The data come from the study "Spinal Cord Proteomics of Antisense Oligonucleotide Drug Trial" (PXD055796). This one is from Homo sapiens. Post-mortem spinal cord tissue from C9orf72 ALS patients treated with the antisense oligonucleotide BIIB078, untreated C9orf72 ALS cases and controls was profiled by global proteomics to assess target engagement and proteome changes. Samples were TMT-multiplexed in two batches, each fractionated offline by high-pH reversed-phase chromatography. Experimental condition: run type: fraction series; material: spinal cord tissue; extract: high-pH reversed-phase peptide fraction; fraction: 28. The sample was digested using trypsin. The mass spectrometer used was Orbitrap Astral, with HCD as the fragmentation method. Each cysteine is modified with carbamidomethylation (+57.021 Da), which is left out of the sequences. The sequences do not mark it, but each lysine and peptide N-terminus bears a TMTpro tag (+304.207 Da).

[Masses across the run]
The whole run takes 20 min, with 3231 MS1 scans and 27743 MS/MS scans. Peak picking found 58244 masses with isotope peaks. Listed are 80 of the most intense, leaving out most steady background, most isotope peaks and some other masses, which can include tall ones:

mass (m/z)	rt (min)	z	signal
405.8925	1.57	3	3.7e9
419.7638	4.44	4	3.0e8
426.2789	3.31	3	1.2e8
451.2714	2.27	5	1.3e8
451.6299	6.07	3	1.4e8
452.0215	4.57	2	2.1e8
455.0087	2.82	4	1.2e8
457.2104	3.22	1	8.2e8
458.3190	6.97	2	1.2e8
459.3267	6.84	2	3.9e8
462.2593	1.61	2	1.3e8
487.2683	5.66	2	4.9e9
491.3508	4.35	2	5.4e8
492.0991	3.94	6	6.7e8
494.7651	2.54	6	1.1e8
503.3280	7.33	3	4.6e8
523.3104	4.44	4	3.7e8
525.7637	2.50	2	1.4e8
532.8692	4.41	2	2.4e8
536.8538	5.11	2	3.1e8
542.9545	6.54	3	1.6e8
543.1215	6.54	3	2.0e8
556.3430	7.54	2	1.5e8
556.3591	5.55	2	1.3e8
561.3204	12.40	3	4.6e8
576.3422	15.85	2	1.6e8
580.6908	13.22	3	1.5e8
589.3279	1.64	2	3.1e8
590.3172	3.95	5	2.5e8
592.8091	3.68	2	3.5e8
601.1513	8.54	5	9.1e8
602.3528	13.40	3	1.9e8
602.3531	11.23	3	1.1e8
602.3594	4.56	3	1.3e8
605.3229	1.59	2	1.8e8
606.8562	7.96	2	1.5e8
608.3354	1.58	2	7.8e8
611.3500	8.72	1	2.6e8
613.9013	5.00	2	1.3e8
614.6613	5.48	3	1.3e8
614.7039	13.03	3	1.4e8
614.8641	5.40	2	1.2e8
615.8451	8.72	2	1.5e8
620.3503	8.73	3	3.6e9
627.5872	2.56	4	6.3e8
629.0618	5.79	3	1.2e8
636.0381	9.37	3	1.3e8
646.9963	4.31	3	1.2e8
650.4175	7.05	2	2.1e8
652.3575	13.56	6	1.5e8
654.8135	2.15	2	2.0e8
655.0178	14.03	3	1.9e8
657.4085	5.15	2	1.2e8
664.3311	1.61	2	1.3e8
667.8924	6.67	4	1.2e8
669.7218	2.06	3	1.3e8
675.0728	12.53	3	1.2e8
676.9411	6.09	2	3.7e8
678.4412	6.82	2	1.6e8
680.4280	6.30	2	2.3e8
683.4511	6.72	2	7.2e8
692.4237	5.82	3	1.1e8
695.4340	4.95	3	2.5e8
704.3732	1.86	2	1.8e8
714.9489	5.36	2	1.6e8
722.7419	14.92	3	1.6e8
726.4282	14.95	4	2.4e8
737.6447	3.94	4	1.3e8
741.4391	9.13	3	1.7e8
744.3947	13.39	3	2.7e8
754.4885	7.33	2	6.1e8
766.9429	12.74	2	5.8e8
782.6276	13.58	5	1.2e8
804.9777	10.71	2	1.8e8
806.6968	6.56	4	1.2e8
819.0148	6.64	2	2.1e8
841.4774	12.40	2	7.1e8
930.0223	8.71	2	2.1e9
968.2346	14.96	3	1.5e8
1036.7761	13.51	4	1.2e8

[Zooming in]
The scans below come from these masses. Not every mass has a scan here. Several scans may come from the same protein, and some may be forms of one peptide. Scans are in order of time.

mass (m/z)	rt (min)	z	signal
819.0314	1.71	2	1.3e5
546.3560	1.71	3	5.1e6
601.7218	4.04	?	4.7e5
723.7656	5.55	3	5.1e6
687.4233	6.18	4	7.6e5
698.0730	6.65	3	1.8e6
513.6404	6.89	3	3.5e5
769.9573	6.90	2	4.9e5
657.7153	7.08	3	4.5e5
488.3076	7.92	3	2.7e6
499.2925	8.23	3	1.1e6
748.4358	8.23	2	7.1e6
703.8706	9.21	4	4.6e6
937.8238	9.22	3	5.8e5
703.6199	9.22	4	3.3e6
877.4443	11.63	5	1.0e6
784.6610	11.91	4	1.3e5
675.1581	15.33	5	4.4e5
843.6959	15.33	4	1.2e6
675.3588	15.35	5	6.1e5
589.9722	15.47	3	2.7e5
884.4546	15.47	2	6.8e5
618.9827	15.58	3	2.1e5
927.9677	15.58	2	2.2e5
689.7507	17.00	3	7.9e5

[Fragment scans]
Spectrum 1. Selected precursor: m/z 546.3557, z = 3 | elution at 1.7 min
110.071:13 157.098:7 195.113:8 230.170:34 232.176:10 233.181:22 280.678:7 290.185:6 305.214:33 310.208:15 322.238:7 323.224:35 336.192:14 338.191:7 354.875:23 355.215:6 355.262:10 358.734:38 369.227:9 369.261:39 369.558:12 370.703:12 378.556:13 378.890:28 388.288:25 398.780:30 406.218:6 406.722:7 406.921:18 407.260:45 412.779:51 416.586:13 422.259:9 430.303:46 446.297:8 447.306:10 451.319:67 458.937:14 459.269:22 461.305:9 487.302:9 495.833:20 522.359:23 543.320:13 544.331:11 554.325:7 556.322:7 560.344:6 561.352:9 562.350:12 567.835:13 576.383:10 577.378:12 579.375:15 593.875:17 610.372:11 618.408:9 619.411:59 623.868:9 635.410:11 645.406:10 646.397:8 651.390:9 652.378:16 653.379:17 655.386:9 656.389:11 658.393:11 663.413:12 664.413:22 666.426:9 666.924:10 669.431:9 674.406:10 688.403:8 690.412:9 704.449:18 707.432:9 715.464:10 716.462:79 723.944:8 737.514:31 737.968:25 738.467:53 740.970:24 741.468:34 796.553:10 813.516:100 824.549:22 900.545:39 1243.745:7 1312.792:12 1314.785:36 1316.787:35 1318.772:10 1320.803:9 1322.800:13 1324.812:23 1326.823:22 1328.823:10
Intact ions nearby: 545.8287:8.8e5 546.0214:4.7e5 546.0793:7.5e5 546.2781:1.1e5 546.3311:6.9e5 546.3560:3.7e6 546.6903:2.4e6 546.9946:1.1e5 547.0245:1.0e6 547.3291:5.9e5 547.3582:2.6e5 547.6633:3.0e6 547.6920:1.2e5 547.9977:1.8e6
Call: KSPPPAK 0.99
Source protein: NAD-dependent protein deacetylase sirtuin-2 (SIRT2, Q8IXJ6)
Interpreted peaks: 451.319 [y(1)+] | 522.359 [y(2)+] | 619.411 [y(3)+] | 310.208 [y(3)++] | 716.462 [y(4)+] | 358.734 [y(4)++] | 813.516 [y(5)+] | 407.260 [y(5)++] | 900.545 [y(6)+] | 737.514 [b(1)+] | 369.261 [b(1)++] | 824.549 [b(2)+] | 412.779 [b(2)++] | 461.305 [b(3)++] | 593.875 [b(6)++] | 796.553 [a(2)+] | 305.214 [tag ion]

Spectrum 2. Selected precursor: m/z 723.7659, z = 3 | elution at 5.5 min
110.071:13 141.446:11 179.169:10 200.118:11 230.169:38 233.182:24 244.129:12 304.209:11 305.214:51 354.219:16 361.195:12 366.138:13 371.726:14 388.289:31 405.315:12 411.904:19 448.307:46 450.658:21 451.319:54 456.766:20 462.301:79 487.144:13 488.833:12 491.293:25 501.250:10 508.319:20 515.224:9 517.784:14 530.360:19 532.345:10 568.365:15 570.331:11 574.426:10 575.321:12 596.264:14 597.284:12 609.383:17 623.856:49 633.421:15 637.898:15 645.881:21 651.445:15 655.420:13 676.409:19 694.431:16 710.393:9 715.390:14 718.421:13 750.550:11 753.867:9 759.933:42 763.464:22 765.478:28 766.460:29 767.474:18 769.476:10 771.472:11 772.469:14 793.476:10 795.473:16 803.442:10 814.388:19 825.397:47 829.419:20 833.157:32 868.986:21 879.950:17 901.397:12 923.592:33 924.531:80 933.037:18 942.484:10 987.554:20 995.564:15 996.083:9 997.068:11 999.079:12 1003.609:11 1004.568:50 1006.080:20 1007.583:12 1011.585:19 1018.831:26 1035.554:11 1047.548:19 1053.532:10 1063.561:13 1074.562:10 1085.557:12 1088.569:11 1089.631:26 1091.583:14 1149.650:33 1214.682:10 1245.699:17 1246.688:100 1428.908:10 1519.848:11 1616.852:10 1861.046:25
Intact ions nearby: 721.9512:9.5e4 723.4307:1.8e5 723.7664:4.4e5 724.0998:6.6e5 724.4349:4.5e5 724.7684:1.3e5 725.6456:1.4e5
Call: WKPPQGTDSIK 0.99
Source protein: Poly(U)-binding-splicing factor PUF60 (PUF60, Q9UHX1)
Interpreted peaks: 451.319 [y(1)+] | 651.445 [y(3)+] | 766.460 [y(4)+] | 924.531 [y(6)+] | 1149.650 [y(8)+] | 575.321 [y(8)++] | 1246.688 [y(9)+] | 623.856 [y(9)++] | 491.293 [b(1)+] | 923.592 [b(2)+] | 462.301 [b(2)++] | 759.933 [b(8)++] | 803.442 [b(9)++] | 633.421 [y(3)-H2O+] | 1035.554 [y(7)-NH3+] | 517.784 [y(7)-H2O++] | 1003.609 [b(3)-NH3+] | 596.264 [PPQGTD internal] | 305.214 [tag ion]

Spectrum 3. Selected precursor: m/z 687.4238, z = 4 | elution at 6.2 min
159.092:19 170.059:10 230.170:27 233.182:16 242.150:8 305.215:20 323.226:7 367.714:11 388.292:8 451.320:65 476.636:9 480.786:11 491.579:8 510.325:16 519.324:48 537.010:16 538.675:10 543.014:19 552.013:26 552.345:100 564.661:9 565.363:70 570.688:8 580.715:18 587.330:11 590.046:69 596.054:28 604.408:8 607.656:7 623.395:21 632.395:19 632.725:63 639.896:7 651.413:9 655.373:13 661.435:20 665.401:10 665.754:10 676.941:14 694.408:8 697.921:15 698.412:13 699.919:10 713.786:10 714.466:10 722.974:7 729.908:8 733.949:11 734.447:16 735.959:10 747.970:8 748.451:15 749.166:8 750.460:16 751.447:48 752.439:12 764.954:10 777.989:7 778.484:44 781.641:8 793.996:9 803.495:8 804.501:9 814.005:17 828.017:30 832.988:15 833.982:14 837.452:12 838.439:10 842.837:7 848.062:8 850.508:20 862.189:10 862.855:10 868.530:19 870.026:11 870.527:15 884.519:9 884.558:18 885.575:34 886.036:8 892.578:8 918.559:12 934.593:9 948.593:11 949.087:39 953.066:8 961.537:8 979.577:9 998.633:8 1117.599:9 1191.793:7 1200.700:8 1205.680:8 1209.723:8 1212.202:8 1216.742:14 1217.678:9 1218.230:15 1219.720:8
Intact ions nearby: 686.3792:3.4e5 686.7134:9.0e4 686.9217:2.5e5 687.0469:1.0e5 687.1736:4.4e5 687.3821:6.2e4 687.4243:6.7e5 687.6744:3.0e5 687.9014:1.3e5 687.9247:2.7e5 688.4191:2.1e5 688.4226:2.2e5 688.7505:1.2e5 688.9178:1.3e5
Call: KKEEQVIQVWNK picked at isotope +1 0.98
Source protein: Protein PRRC2C (PRRC2C, Q9Y520)
Interpreted peaks: 451.320 [y(1)+] | 565.363 [y(2)+] | 751.447 [y(3)+] | 850.508 [y(4)+] | 714.466 [b(4)++] | 476.636 [b(4)+++] | 778.484 [b(5)++] | 519.324 [b(5)+++] | 828.017 [b(6)++] | 552.345 [b(6)+++] | 884.558 [b(7)++] | 590.046 [b(7)+++] | 948.593 [b(8)++] | 632.725 [b(8)+++] | 665.754 [b(9)+++] | 367.714 [y(3)-NH3++] | 961.537 [y(5)-NH3+] | 159.092 [immonium W] | 305.215 [tag ion] | 949.087 [b(8)++ M+1]

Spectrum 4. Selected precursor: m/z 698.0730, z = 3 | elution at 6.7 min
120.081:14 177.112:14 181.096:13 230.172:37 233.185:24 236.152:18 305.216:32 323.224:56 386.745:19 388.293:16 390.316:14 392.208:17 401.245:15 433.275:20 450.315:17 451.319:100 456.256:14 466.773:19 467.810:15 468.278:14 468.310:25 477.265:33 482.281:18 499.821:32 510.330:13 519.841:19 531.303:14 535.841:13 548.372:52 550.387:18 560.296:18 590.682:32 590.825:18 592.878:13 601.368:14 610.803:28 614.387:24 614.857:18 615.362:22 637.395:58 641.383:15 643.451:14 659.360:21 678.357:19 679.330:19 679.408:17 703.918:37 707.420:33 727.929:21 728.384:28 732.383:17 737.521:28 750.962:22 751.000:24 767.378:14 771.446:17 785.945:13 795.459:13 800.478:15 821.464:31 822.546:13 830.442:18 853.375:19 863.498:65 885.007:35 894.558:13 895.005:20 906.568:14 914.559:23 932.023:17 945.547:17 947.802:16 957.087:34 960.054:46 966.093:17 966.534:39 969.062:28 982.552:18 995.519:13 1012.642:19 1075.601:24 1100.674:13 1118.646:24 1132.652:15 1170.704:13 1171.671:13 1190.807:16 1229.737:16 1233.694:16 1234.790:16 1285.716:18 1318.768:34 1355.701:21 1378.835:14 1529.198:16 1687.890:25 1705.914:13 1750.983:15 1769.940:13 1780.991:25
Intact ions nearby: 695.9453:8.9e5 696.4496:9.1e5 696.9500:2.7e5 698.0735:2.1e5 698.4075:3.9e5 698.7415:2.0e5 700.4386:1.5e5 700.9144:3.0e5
Call: KPTMYPEWK 0.95
Source protein: Protein kinase C delta type (PRKCD, Q05655)
Interpreted peaks: 451.319 [y(1)+] | 637.395 [y(2)+] | 863.498 [y(4)+] | 1355.701 [y(8)+] | 678.357 [y(8)++] | 737.521 [b(1)+] | 468.310 [b(3)++] | 1229.737 [b(5)+] | 615.362 [b(5)++] | 821.464 [b(8)++] | 305.216 [tag ion]

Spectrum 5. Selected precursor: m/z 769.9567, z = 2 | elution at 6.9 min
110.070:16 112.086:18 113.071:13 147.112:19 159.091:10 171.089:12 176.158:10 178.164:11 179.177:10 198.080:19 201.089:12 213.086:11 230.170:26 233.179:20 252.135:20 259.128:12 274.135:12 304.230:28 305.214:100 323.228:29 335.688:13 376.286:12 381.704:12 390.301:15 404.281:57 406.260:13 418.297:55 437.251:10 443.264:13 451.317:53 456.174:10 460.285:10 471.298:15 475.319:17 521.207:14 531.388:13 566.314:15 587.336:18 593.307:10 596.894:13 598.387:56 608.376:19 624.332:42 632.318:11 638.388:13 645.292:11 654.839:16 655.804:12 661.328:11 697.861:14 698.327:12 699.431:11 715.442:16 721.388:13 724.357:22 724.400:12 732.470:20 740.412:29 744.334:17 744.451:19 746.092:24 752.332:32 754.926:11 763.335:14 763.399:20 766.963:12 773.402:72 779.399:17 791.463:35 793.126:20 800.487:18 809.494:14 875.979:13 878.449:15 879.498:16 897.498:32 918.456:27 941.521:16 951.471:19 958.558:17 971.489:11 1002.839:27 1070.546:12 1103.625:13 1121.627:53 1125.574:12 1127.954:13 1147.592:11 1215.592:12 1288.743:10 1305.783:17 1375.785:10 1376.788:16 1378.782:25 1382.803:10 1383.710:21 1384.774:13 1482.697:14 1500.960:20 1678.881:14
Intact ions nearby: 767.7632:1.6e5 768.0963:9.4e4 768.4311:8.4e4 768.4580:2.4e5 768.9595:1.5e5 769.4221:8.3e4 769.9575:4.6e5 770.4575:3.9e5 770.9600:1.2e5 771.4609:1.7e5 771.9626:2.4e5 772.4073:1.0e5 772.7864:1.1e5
Call: LYGTTTFK 0.99
Source protein: Exocyst complex component 6B (EXOC6B, Q9Y2D4)
Interpreted peaks: 451.317 [y(1)+] | 598.387 [y(2)+] | 699.431 [y(3)+] | 800.487 [y(4)+] | 958.558 [y(6)+] | 1121.627 [y(7)+] | 418.297 [b(1)+] | 638.388 [b(3)+] | 941.521 [b(6)+] | 1103.625 [y(7)-H2O+] | 390.301 [a(1)+] | 305.214 [tag ion]

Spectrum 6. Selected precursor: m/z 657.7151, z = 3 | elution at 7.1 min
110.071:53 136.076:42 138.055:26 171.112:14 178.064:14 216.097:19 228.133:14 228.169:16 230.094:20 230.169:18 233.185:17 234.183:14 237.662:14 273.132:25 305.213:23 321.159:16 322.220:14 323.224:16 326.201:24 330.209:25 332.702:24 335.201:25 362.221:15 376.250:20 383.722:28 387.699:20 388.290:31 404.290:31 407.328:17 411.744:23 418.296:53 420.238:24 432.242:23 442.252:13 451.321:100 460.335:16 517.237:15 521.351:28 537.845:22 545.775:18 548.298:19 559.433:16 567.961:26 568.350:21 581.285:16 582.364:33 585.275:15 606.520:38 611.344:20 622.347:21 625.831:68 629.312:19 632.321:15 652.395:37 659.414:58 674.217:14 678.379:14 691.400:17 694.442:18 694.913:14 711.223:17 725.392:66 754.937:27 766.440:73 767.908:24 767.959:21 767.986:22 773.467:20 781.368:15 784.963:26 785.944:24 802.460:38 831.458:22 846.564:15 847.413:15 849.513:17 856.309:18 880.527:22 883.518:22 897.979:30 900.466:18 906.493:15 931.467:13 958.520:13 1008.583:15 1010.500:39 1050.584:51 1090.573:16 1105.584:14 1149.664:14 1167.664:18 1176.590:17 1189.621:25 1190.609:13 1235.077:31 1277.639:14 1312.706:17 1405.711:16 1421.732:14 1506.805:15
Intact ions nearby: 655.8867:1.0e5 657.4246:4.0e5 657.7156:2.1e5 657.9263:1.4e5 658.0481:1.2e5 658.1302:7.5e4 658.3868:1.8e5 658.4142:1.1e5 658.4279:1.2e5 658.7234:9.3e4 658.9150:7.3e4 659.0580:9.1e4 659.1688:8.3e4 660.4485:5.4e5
Call: ALYNIGNVYHAK 0.50; else ALYNLGNVYHAK 0.50
Source protein: G-protein-signaling modulator 1 (GPSM1, Q86YR5) (or a close relative)
Interpreted peaks (top candidate): 451.321 [y(1)+] | 659.414 [y(3)+] | 330.209 [y(3)++] | 411.744 [y(4)++] | 376.250 [b(1)+] | 652.395 [b(3)+] | 766.440 [b(4)+] | 1050.584 [b(7)+] | 1149.664 [b(8)+] | 1312.706 [b(9)+] | 725.392 [b(10)++] | 110.071 [immonium H] | 136.076 [immonium Y] | 305.213 [tag ion]

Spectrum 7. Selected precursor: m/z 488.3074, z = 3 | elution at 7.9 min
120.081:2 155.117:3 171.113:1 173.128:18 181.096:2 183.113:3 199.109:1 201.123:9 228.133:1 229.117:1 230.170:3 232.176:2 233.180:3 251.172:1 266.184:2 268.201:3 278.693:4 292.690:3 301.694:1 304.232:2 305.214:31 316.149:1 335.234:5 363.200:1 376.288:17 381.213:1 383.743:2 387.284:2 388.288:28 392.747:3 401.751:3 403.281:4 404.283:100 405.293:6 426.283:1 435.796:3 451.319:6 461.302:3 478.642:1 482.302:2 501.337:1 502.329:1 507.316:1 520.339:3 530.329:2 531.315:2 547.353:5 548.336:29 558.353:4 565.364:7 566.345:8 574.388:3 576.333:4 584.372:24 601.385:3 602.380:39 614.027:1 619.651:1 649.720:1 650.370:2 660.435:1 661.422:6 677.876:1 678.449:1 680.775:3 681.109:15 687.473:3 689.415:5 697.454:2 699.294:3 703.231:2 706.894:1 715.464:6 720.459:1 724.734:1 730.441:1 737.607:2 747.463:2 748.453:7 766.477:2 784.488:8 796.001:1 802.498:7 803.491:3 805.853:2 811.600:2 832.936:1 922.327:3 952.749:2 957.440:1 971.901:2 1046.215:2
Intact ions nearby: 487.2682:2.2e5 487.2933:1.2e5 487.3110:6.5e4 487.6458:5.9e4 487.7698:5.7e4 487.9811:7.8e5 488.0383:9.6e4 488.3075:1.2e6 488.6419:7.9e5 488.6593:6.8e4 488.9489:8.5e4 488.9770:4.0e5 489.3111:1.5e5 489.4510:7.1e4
Call: VPTISIN(-nh3)K 0.70
Source protein: Adenylyl cyclase-associated protein 1 (CAP1, Q01518) (or a close relative), if the peptide is right
Interpreted peaks: 451.319 [y(1)+] | 548.336 [y(2)+] | 661.422 [y(3)+] | 748.453 [y(4)+] | 530.329 [y(7)++] | 404.283 [b(1)+] | 501.337 [b(2)+] | 602.380 [b(3)+] | 715.464 [b(4)+] | 802.498 [b(5)+] | 531.315 [y(2)-NH3+] | 730.441 [y(4)-H2O+] | 584.372 [b(3)-H2O+] | 697.454 [b(4)-H2O+] | 784.488 [b(5)-H2O+] | 376.288 [a(1)+] | 574.388 [a(3)+] | 687.473 [a(4)+] | 482.302 [parent-H2O+++] | 171.113 [PT-CO internal] | 173.128 [IS-CO internal] | 181.096 [PT-H2O internal] | 183.113 [IS-H2O internal] | 199.109 [PT internal] | 201.123 [IS internal] | 305.214 [tag ion]

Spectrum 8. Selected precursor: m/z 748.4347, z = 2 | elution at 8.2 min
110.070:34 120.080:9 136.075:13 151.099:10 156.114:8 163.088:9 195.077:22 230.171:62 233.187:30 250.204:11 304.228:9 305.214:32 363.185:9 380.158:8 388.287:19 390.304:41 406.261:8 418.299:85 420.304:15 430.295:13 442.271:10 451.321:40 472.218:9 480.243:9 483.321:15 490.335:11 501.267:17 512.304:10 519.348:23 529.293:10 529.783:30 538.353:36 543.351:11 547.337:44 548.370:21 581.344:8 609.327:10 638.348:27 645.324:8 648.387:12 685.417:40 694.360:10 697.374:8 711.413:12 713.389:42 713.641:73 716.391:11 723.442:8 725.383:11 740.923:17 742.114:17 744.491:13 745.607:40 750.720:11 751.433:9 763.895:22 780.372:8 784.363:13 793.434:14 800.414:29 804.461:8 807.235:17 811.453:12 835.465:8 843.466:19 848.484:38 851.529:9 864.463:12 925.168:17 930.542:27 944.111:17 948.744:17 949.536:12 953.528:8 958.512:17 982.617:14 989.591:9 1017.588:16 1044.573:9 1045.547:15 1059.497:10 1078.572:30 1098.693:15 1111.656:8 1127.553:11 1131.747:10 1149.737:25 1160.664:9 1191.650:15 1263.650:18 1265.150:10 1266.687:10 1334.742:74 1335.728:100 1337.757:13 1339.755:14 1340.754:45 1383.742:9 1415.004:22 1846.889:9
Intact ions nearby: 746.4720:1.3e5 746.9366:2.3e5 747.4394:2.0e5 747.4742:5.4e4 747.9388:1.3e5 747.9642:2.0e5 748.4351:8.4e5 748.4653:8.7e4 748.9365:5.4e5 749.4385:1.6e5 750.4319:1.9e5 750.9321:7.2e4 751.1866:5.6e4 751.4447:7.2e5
Call: LEADQSPK 0.85
Source protein: Centromere protein F (CENPF, P49454)
Interpreted peaks: 451.321 [y(1)+] | 548.370 [y(2)+] | 949.536 [y(6)+] | 1078.572 [y(7)+] | 418.299 [b(1)+] | 547.337 [b(2)+] | 1045.547 [b(7)+] | 843.466 [b(5)-H2O+] | 390.304 [a(1)+] | 519.348 [a(2)+] | 305.214 [tag ion]

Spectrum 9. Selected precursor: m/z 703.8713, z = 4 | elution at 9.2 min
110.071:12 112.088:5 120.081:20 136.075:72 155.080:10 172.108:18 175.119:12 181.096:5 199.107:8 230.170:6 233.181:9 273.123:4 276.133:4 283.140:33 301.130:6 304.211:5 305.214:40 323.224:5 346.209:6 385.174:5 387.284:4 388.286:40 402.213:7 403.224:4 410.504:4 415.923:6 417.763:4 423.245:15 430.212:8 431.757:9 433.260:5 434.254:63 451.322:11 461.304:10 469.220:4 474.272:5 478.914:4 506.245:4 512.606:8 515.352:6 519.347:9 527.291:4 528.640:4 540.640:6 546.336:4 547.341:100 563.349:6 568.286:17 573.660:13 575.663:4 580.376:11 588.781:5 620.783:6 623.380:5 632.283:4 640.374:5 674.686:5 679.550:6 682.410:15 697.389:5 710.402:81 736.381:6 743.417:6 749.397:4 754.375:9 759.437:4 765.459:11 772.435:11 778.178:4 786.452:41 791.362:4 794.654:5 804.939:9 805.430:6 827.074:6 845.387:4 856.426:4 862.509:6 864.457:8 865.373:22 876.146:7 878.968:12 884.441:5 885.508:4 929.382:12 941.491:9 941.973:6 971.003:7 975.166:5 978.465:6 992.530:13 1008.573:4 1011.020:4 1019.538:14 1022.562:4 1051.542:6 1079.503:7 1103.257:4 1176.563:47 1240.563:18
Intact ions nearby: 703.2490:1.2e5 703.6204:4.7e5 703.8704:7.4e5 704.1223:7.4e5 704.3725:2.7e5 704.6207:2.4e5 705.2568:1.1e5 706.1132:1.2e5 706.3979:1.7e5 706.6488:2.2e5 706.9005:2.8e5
Call: ELYPGQFKPTICHYFM(ox)R picked at isotope +1 0.99
Source protein: NAD-dependent protein deacetylase sirtuin-2 (SIRT2, Q8IXJ6)
Interpreted peaks: 175.119 [y(1)+] | 469.220 [y(3)+] | 632.283 [y(4)+] | 385.174 [y(5)++] | 929.382 [y(6)+] | 1240.563 [y(9)+] | 620.783 [y(9)++] | 1051.542 [y(14)++] | 434.254 [b(1)+] | 547.341 [b(2)+] | 710.402 [b(3)+] | 992.530 [b(6)+] | 786.452 [b(8)++] | 885.508 [b(10)++] | 568.286 [y(4)-CH4SO+] | 865.373 [y(6)-CH4SO+] | 978.465 [y(7)-CH4SO+] | 1079.503 [y(8)-CH4SO+] | 1176.563 [y(9)-CH4SO+] | 588.781 [y(9)-CH4SO++] | 1019.538 [y(14)-CH4SO++] | 519.347 [a(2)+] | 682.410 [a(3)+] | 155.080 [PG internal] | 181.096 [PT-H2O internal] | 199.107 [PT internal] | 276.133 [QF internal] | 283.140 [PGQ internal] | 301.130 [HY internal] | 580.376 [FK internal] | 765.459 [GQFK internal] | 862.509 [PGQFK internal] | 110.071 [immonium H] | 112.088 [immonium R-NH3] | 120.081 [immonium F] | 136.075 [immonium Y] | 305.214 [tag ion]

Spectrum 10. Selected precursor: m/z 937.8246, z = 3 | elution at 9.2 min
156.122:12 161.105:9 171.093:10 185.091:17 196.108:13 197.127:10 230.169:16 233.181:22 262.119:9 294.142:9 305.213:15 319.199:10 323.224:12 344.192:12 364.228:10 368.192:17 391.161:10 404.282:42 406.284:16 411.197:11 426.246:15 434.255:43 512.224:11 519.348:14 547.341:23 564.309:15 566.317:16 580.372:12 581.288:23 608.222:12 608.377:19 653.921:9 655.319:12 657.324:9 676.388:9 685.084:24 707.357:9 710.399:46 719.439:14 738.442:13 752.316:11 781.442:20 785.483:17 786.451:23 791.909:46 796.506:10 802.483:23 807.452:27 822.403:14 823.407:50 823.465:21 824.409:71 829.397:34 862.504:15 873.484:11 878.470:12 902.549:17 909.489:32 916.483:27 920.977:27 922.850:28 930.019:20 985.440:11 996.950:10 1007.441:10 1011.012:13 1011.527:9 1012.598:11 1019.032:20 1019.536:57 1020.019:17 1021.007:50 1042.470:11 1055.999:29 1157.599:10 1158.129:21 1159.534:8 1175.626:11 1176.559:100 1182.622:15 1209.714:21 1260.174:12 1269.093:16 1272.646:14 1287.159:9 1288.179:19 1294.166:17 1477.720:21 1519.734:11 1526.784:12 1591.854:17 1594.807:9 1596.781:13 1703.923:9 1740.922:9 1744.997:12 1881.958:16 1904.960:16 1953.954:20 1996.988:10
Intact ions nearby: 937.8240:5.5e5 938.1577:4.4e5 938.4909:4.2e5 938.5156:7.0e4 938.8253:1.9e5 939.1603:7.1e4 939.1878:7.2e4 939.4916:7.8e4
Call: ELYPGQFKPTICHYFM(ox)R 0.90
Source protein: NAD-dependent protein deacetylase sirtuin-2 (SIRT2, Q8IXJ6)
Interpreted peaks: 434.255 [b(1)+] | 547.341 [b(2)+] | 710.399 [b(3)+] | 807.452 [b(4)+] | 786.451 [b(8)++] | 752.316 [y(5)-NH3+] | 1176.559 [y(9)-CH4SO+] | 519.348 [a(2)+] | 916.483 [parent-CH4SO+++] | 305.213 [tag ion]

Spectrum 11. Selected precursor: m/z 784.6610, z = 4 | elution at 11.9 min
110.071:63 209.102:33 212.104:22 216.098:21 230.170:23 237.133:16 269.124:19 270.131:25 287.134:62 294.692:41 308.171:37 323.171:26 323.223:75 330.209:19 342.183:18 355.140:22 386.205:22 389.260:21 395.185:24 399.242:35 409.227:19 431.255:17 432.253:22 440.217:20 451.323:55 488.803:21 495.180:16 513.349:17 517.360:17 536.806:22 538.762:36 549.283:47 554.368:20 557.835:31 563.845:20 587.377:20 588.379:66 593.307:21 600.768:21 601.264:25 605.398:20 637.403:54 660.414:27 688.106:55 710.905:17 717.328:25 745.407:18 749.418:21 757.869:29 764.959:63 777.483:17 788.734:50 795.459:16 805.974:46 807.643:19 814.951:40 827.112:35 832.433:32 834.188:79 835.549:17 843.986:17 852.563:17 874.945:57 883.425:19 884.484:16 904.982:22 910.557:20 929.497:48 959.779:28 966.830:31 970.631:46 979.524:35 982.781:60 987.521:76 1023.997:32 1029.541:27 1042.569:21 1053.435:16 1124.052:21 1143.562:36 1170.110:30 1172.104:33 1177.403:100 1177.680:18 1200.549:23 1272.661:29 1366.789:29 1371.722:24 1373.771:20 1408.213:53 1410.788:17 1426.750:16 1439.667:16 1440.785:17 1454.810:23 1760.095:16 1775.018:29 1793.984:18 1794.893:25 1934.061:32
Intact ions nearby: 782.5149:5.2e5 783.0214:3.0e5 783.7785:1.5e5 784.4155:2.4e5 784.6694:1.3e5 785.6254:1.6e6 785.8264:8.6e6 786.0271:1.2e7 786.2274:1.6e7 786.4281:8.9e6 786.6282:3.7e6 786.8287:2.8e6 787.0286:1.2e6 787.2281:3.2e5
Call: no peptide assigned

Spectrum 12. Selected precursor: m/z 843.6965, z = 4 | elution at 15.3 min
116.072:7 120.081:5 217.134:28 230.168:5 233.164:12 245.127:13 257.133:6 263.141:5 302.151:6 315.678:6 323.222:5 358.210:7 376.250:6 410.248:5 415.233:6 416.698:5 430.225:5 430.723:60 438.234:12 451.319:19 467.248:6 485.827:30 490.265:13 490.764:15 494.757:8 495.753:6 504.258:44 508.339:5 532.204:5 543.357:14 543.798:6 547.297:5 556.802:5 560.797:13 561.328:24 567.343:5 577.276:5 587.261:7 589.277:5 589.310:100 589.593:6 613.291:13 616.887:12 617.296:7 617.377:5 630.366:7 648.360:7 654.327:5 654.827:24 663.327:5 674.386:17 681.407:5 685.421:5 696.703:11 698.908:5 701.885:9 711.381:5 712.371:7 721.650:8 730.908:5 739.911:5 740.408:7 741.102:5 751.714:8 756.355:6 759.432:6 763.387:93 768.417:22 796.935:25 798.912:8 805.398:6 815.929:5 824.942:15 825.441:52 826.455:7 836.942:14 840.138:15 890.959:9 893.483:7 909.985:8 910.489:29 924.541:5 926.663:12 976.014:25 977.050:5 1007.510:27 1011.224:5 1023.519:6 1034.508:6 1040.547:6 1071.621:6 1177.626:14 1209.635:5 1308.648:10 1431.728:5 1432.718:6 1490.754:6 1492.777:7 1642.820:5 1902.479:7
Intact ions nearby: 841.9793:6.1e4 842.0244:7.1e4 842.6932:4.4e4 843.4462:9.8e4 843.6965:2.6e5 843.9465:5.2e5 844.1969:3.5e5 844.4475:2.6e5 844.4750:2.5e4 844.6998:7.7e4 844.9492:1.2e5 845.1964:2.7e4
Call: AGQSDPFLGMIMGLGGGMDFDSKK 0.99
Source protein: NAD-dependent protein deacetylase sirtuin-2 (SIRT2, Q8IXJ6)
Interpreted peaks: 451.319 [y(1)+] | 485.827 [y(3)++] | 616.887 [y(5)++] | 674.386 [y(6)++] | 739.911 [y(7)++] | 768.417 [y(8)++] | 796.935 [y(9)++] | 825.441 [y(10)++] | 910.489 [y(12)++] | 976.014 [y(13)++] | 376.250 [b(1)+] | 561.328 [b(3)+] | 648.360 [b(4)+] | 763.387 [b(5)+] | 1007.510 [b(7)+] | 1177.626 [b(9)+] | 1308.648 [b(10)+] | 730.908 [y(7)-H2O++] | 302.151 [LGM internal] | 358.210 [PFL internal] | 415.233 [PFLG internal] | 120.081 [immonium F] | 740.408 [y(7)++ M+1]

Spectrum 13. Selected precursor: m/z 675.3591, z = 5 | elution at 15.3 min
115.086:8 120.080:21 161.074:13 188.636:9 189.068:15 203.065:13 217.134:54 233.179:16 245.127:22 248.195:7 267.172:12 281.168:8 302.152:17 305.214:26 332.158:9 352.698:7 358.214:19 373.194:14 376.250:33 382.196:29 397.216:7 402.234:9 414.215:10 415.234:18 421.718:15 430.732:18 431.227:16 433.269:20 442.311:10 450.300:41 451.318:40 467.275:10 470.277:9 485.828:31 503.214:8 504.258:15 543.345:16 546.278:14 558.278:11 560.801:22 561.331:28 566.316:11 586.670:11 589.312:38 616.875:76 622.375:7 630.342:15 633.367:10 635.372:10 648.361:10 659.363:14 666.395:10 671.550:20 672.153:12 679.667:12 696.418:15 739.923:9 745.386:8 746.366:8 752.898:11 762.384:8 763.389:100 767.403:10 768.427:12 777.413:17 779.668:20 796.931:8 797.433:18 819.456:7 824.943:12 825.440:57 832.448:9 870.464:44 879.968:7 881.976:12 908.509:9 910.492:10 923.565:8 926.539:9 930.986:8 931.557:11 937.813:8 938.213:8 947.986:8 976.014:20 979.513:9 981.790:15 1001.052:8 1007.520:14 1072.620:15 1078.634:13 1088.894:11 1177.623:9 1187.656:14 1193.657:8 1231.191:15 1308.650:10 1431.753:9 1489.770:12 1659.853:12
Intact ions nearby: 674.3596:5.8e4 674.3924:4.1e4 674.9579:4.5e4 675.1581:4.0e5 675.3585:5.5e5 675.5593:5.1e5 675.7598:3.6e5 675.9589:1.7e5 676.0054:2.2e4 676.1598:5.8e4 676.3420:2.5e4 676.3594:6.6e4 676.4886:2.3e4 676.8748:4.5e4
Call: AGQSDPFLGMIMGLGGGMDFDSKK picked at isotope +1 0.99
Source protein: NAD-dependent protein deacetylase sirtuin-2 (SIRT2, Q8IXJ6)
Interpreted peaks: 451.318 [y(1)+] | 442.311 [y(2)++] | 485.828 [y(3)++] | 543.345 [y(4)++] | 616.875 [y(5)++] | 768.427 [y(8)++] | 796.931 [y(9)++] | 825.440 [y(10)++] | 881.976 [y(11)++] | 910.492 [y(12)++] | 976.014 [y(13)++] | 870.464 [y(19)+++] | 937.813 [y(21)+++] | 376.250 [b(1)+] | 433.269 [b(2)+] | 561.331 [b(3)+] | 648.361 [b(4)+] | 763.389 [b(5)+] | 1007.520 [b(7)+] | 1177.623 [b(9)+] | 1308.650 [b(10)+] | 1489.770 [y(23)-H2O++] | 630.342 [b(4)-H2O+] | 745.386 [b(5)-H2O+] | 746.366 [b(5)-NH3+] | 979.513 [a(7)+] | 671.550 [parent-H2O^5] | 161.074 [GM-CO internal] | 189.068 [GM internal] | 203.065 [SD internal] | 217.134 [PF-CO internal] | 245.127 [PF internal] | 302.152 [LGM internal] | 358.214 [PFL internal] | 415.234 [PFLG internal] | 120.080 [immonium F] | 305.214 [tag ion] | 797.433 [y(9)++ M+1]

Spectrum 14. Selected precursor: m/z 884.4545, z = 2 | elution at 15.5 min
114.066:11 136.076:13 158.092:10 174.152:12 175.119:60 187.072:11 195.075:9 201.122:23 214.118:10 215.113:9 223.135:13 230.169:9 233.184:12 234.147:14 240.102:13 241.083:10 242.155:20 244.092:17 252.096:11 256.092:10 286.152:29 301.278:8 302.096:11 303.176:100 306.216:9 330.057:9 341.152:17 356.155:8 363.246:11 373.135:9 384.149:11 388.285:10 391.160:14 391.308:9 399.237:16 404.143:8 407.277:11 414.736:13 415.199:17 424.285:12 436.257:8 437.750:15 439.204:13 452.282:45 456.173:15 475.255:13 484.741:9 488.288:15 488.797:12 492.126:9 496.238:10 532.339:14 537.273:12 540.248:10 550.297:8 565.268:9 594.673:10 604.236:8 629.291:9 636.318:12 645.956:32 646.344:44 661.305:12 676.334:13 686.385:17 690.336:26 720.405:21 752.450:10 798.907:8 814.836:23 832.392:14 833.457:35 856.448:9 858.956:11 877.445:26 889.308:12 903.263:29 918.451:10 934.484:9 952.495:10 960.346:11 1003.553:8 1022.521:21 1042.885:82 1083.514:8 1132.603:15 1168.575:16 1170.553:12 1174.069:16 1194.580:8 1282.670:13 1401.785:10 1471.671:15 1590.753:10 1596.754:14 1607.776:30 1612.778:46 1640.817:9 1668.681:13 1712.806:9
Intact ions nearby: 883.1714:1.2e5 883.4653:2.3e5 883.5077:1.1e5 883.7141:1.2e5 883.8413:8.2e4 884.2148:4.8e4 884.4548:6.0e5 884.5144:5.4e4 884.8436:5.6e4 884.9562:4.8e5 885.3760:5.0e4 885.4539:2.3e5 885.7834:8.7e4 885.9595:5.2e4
Call: FFSFLGEAFDGAR 0.99
Source protein: Serum amyloid A-1 protein (SAA1, P0DJI8) (or a close relative)
Interpreted peaks: 175.119 [y(1)+] | 303.176 [y(3)+] | 565.268 [y(5)+] | 636.318 [y(6)+] | 452.282 [b(1)+] | 686.385 [b(3)+] | 833.457 [b(4)+] | 1003.553 [b(6)+] | 1132.603 [b(7)+] | 158.092 [y(1)-NH3+] | 286.152 [y(3)-NH3+] | 424.285 [a(1)+] | 244.092 [DGA internal] | 391.160 [AFDG internal]

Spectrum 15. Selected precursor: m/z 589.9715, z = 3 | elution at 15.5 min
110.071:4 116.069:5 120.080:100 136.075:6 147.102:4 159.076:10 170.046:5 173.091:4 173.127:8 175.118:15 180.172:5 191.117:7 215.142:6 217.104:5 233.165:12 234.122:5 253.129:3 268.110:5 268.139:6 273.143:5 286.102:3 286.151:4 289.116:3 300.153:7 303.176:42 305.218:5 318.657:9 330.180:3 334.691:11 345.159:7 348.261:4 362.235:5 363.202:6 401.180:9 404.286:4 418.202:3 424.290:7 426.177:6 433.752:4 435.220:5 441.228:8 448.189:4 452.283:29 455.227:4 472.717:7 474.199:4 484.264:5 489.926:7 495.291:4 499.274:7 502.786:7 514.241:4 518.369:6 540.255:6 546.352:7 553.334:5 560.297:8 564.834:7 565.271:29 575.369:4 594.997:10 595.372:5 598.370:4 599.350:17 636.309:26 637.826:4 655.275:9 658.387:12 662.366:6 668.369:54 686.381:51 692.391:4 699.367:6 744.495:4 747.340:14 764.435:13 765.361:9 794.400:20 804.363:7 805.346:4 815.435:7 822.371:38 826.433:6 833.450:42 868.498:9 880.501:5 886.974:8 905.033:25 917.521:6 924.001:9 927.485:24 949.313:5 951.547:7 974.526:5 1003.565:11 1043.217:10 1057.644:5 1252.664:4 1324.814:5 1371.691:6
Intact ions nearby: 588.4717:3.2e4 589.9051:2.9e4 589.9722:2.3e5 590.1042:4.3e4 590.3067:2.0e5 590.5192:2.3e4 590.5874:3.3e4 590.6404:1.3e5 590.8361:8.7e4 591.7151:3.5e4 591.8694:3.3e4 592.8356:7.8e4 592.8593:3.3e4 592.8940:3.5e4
The same neutral mass as scan 14, at another charge and at about the same time. Shared peaks include that scan's b(1)+, b(3)+, b(4)+, b(6)+, y(1)+, y(3)+, y(5)+ and y(6)+.
Call: FFSFLGEAFDGAR 0.99
Source protein: Serum amyloid A-1 protein (SAA1, P0DJI8) (or a close relative)
Interpreted peaks: 175.118 [y(1)+] | 303.176 [y(3)+] | 418.202 [y(4)+] | 565.271 [y(5)+] | 636.309 [y(6)+] | 318.657 [y(6)++] | 765.361 [y(7)+] | 822.371 [y(8)+] | 452.283 [b(1)+] | 599.350 [b(2)+] | 686.381 [b(3)+] | 833.450 [b(4)+] | 1003.565 [b(6)+] | 286.151 [y(3)-NH3+] | 401.180 [y(4)-NH3+] | 747.340 [y(7)-H2O+] | 804.363 [y(8)-H2O+] | 805.346 [y(8)-NH3+] | 668.369 [b(3)-H2O+] | 815.435 [b(4)-H2O+] | 424.290 [a(1)+] | 658.387 [a(3)+] | 300.153 [LGE internal] | 120.080 [immonium F]

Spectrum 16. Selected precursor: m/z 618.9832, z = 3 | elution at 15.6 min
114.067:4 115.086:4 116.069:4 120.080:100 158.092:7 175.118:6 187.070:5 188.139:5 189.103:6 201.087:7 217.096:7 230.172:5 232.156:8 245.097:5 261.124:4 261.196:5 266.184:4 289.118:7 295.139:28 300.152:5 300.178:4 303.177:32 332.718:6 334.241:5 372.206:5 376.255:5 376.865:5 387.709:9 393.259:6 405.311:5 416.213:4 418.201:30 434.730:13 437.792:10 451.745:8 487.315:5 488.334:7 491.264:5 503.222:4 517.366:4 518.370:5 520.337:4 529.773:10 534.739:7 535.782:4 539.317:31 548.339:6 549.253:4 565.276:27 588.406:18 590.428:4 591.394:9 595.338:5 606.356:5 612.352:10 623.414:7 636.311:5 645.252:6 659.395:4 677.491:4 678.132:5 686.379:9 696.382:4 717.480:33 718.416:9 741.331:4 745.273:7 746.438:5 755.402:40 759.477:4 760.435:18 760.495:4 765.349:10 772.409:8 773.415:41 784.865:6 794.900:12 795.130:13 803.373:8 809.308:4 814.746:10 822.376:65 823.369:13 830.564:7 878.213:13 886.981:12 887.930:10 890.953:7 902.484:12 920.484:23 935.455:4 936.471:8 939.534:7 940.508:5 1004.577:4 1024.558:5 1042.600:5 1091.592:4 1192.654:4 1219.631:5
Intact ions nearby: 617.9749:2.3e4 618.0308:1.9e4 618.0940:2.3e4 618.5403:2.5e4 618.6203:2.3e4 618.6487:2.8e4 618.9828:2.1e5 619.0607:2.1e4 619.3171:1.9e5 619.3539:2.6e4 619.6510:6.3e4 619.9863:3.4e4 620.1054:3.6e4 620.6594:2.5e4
Compared with scan 14, this peptide measures about 87.03 Da heavier. The peaks in common include scan 14's y(1)+, y(3)+, y(5)+ and y(6)+. Shifted by that mass: that scan's b(1)+ to 539.317 (b(2)+ here), b(3)+ to 773.415 (b(4)+ here), b(4)+ to 920.484 (b(5)+ here), b(7)+ to 1219.631 (b(8)+ here).
Call: SFFSFLGEAFDGAR 0.99
Source protein: Serum amyloid A-1 protein (SAA1, P0DJI8) (or a close relative)
Interpreted peaks: 175.118 [y(1)+] | 303.177 [y(3)+] | 418.201 [y(4)+] | 565.276 [y(5)+] | 636.311 [y(6)+] | 765.349 [y(7)+] | 822.376 [y(8)+] | 935.455 [y(9)+] | 539.317 [b(2)+] | 686.379 [b(3)+] | 773.415 [b(4)+] | 920.484 [b(5)+] | 1219.631 [b(8)+] | 158.092 [y(1)-NH3+] | 755.402 [b(4)-H2O+] | 902.484 [b(5)-H2O+] | 187.070 [GE internal] | 201.087 [EA internal] | 300.152 [LGE internal] | 120.080 [immonium F]

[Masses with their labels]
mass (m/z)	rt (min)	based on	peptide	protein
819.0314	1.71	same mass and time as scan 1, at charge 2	KSPPPAK	SIRT2
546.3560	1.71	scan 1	KSPPPAK	SIRT2
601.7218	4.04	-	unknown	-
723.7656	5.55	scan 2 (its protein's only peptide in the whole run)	WKPPQGTDSIK	PUF60 (rests on one peptide)
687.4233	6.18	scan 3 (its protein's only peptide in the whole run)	KKEEQVIQVWNK picked at isotope +1	PRRC2C (rests on one peptide)
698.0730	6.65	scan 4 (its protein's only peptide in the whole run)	KPTMYPEWK	PRKCD (rests on one peptide)
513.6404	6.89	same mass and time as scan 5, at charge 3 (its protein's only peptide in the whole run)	LYGTTTFK	EXOC6B (rests on one peptide)
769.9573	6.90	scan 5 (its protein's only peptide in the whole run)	LYGTTTFK	EXOC6B (rests on one peptide)
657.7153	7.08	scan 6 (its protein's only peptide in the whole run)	ALYNIGNVYHAK (I or L uncertain)	GPSM1 (or a close relative) (rests on one peptide)
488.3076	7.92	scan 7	VPTISIN(-nh3)K (uncertain)	CAP1 (or a close relative), if the peptide is right
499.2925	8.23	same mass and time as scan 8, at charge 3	LEADQSPK	CENPF
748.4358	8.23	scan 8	LEADQSPK	CENPF
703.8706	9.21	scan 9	ELYPGQFKPTICHYFM(ox)R picked at isotope +1	SIRT2
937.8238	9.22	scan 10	ELYPGQFKPTICHYFM(ox)R	SIRT2
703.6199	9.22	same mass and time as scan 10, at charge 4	ELYPGQFKPTICHYFM(ox)R	SIRT2
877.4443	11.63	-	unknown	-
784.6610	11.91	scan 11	unknown	-
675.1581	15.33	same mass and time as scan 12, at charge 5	AGQSDPFLGMIMGLGGGMDFDSKK	SIRT2
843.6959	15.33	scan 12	AGQSDPFLGMIMGLGGGMDFDSKK	SIRT2
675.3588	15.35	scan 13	AGQSDPFLGMIMGLGGGMDFDSKK picked at isotope +1	SIRT2
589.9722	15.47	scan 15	FFSFLGEAFDGAR	SAA1 (or a close relative)
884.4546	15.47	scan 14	FFSFLGEAFDGAR	SAA1 (or a close relative)
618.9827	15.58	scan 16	SFFSFLGEAFDGAR	SAA1 (or a close relative)
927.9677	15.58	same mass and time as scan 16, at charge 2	SFFSFLGEAFDGAR	SAA1 (or a close relative)
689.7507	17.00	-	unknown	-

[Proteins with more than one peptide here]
- Scans 1, 9, 10, 12 and 13: 3 peptides of NAD-dependent protein deacetylase sirtuin-2 (SIRT2, Q8IXJ6). These scans cover residues 137-153, 290-313 and 371-377 of its 389 residues.
- Scans 14, 15 and 16: 2 peptides of Serum amyloid A-1 protein (SAA1, P0DJI8). These scans cover residues 20-33 of its 122 residues. Each could also come from a close relative.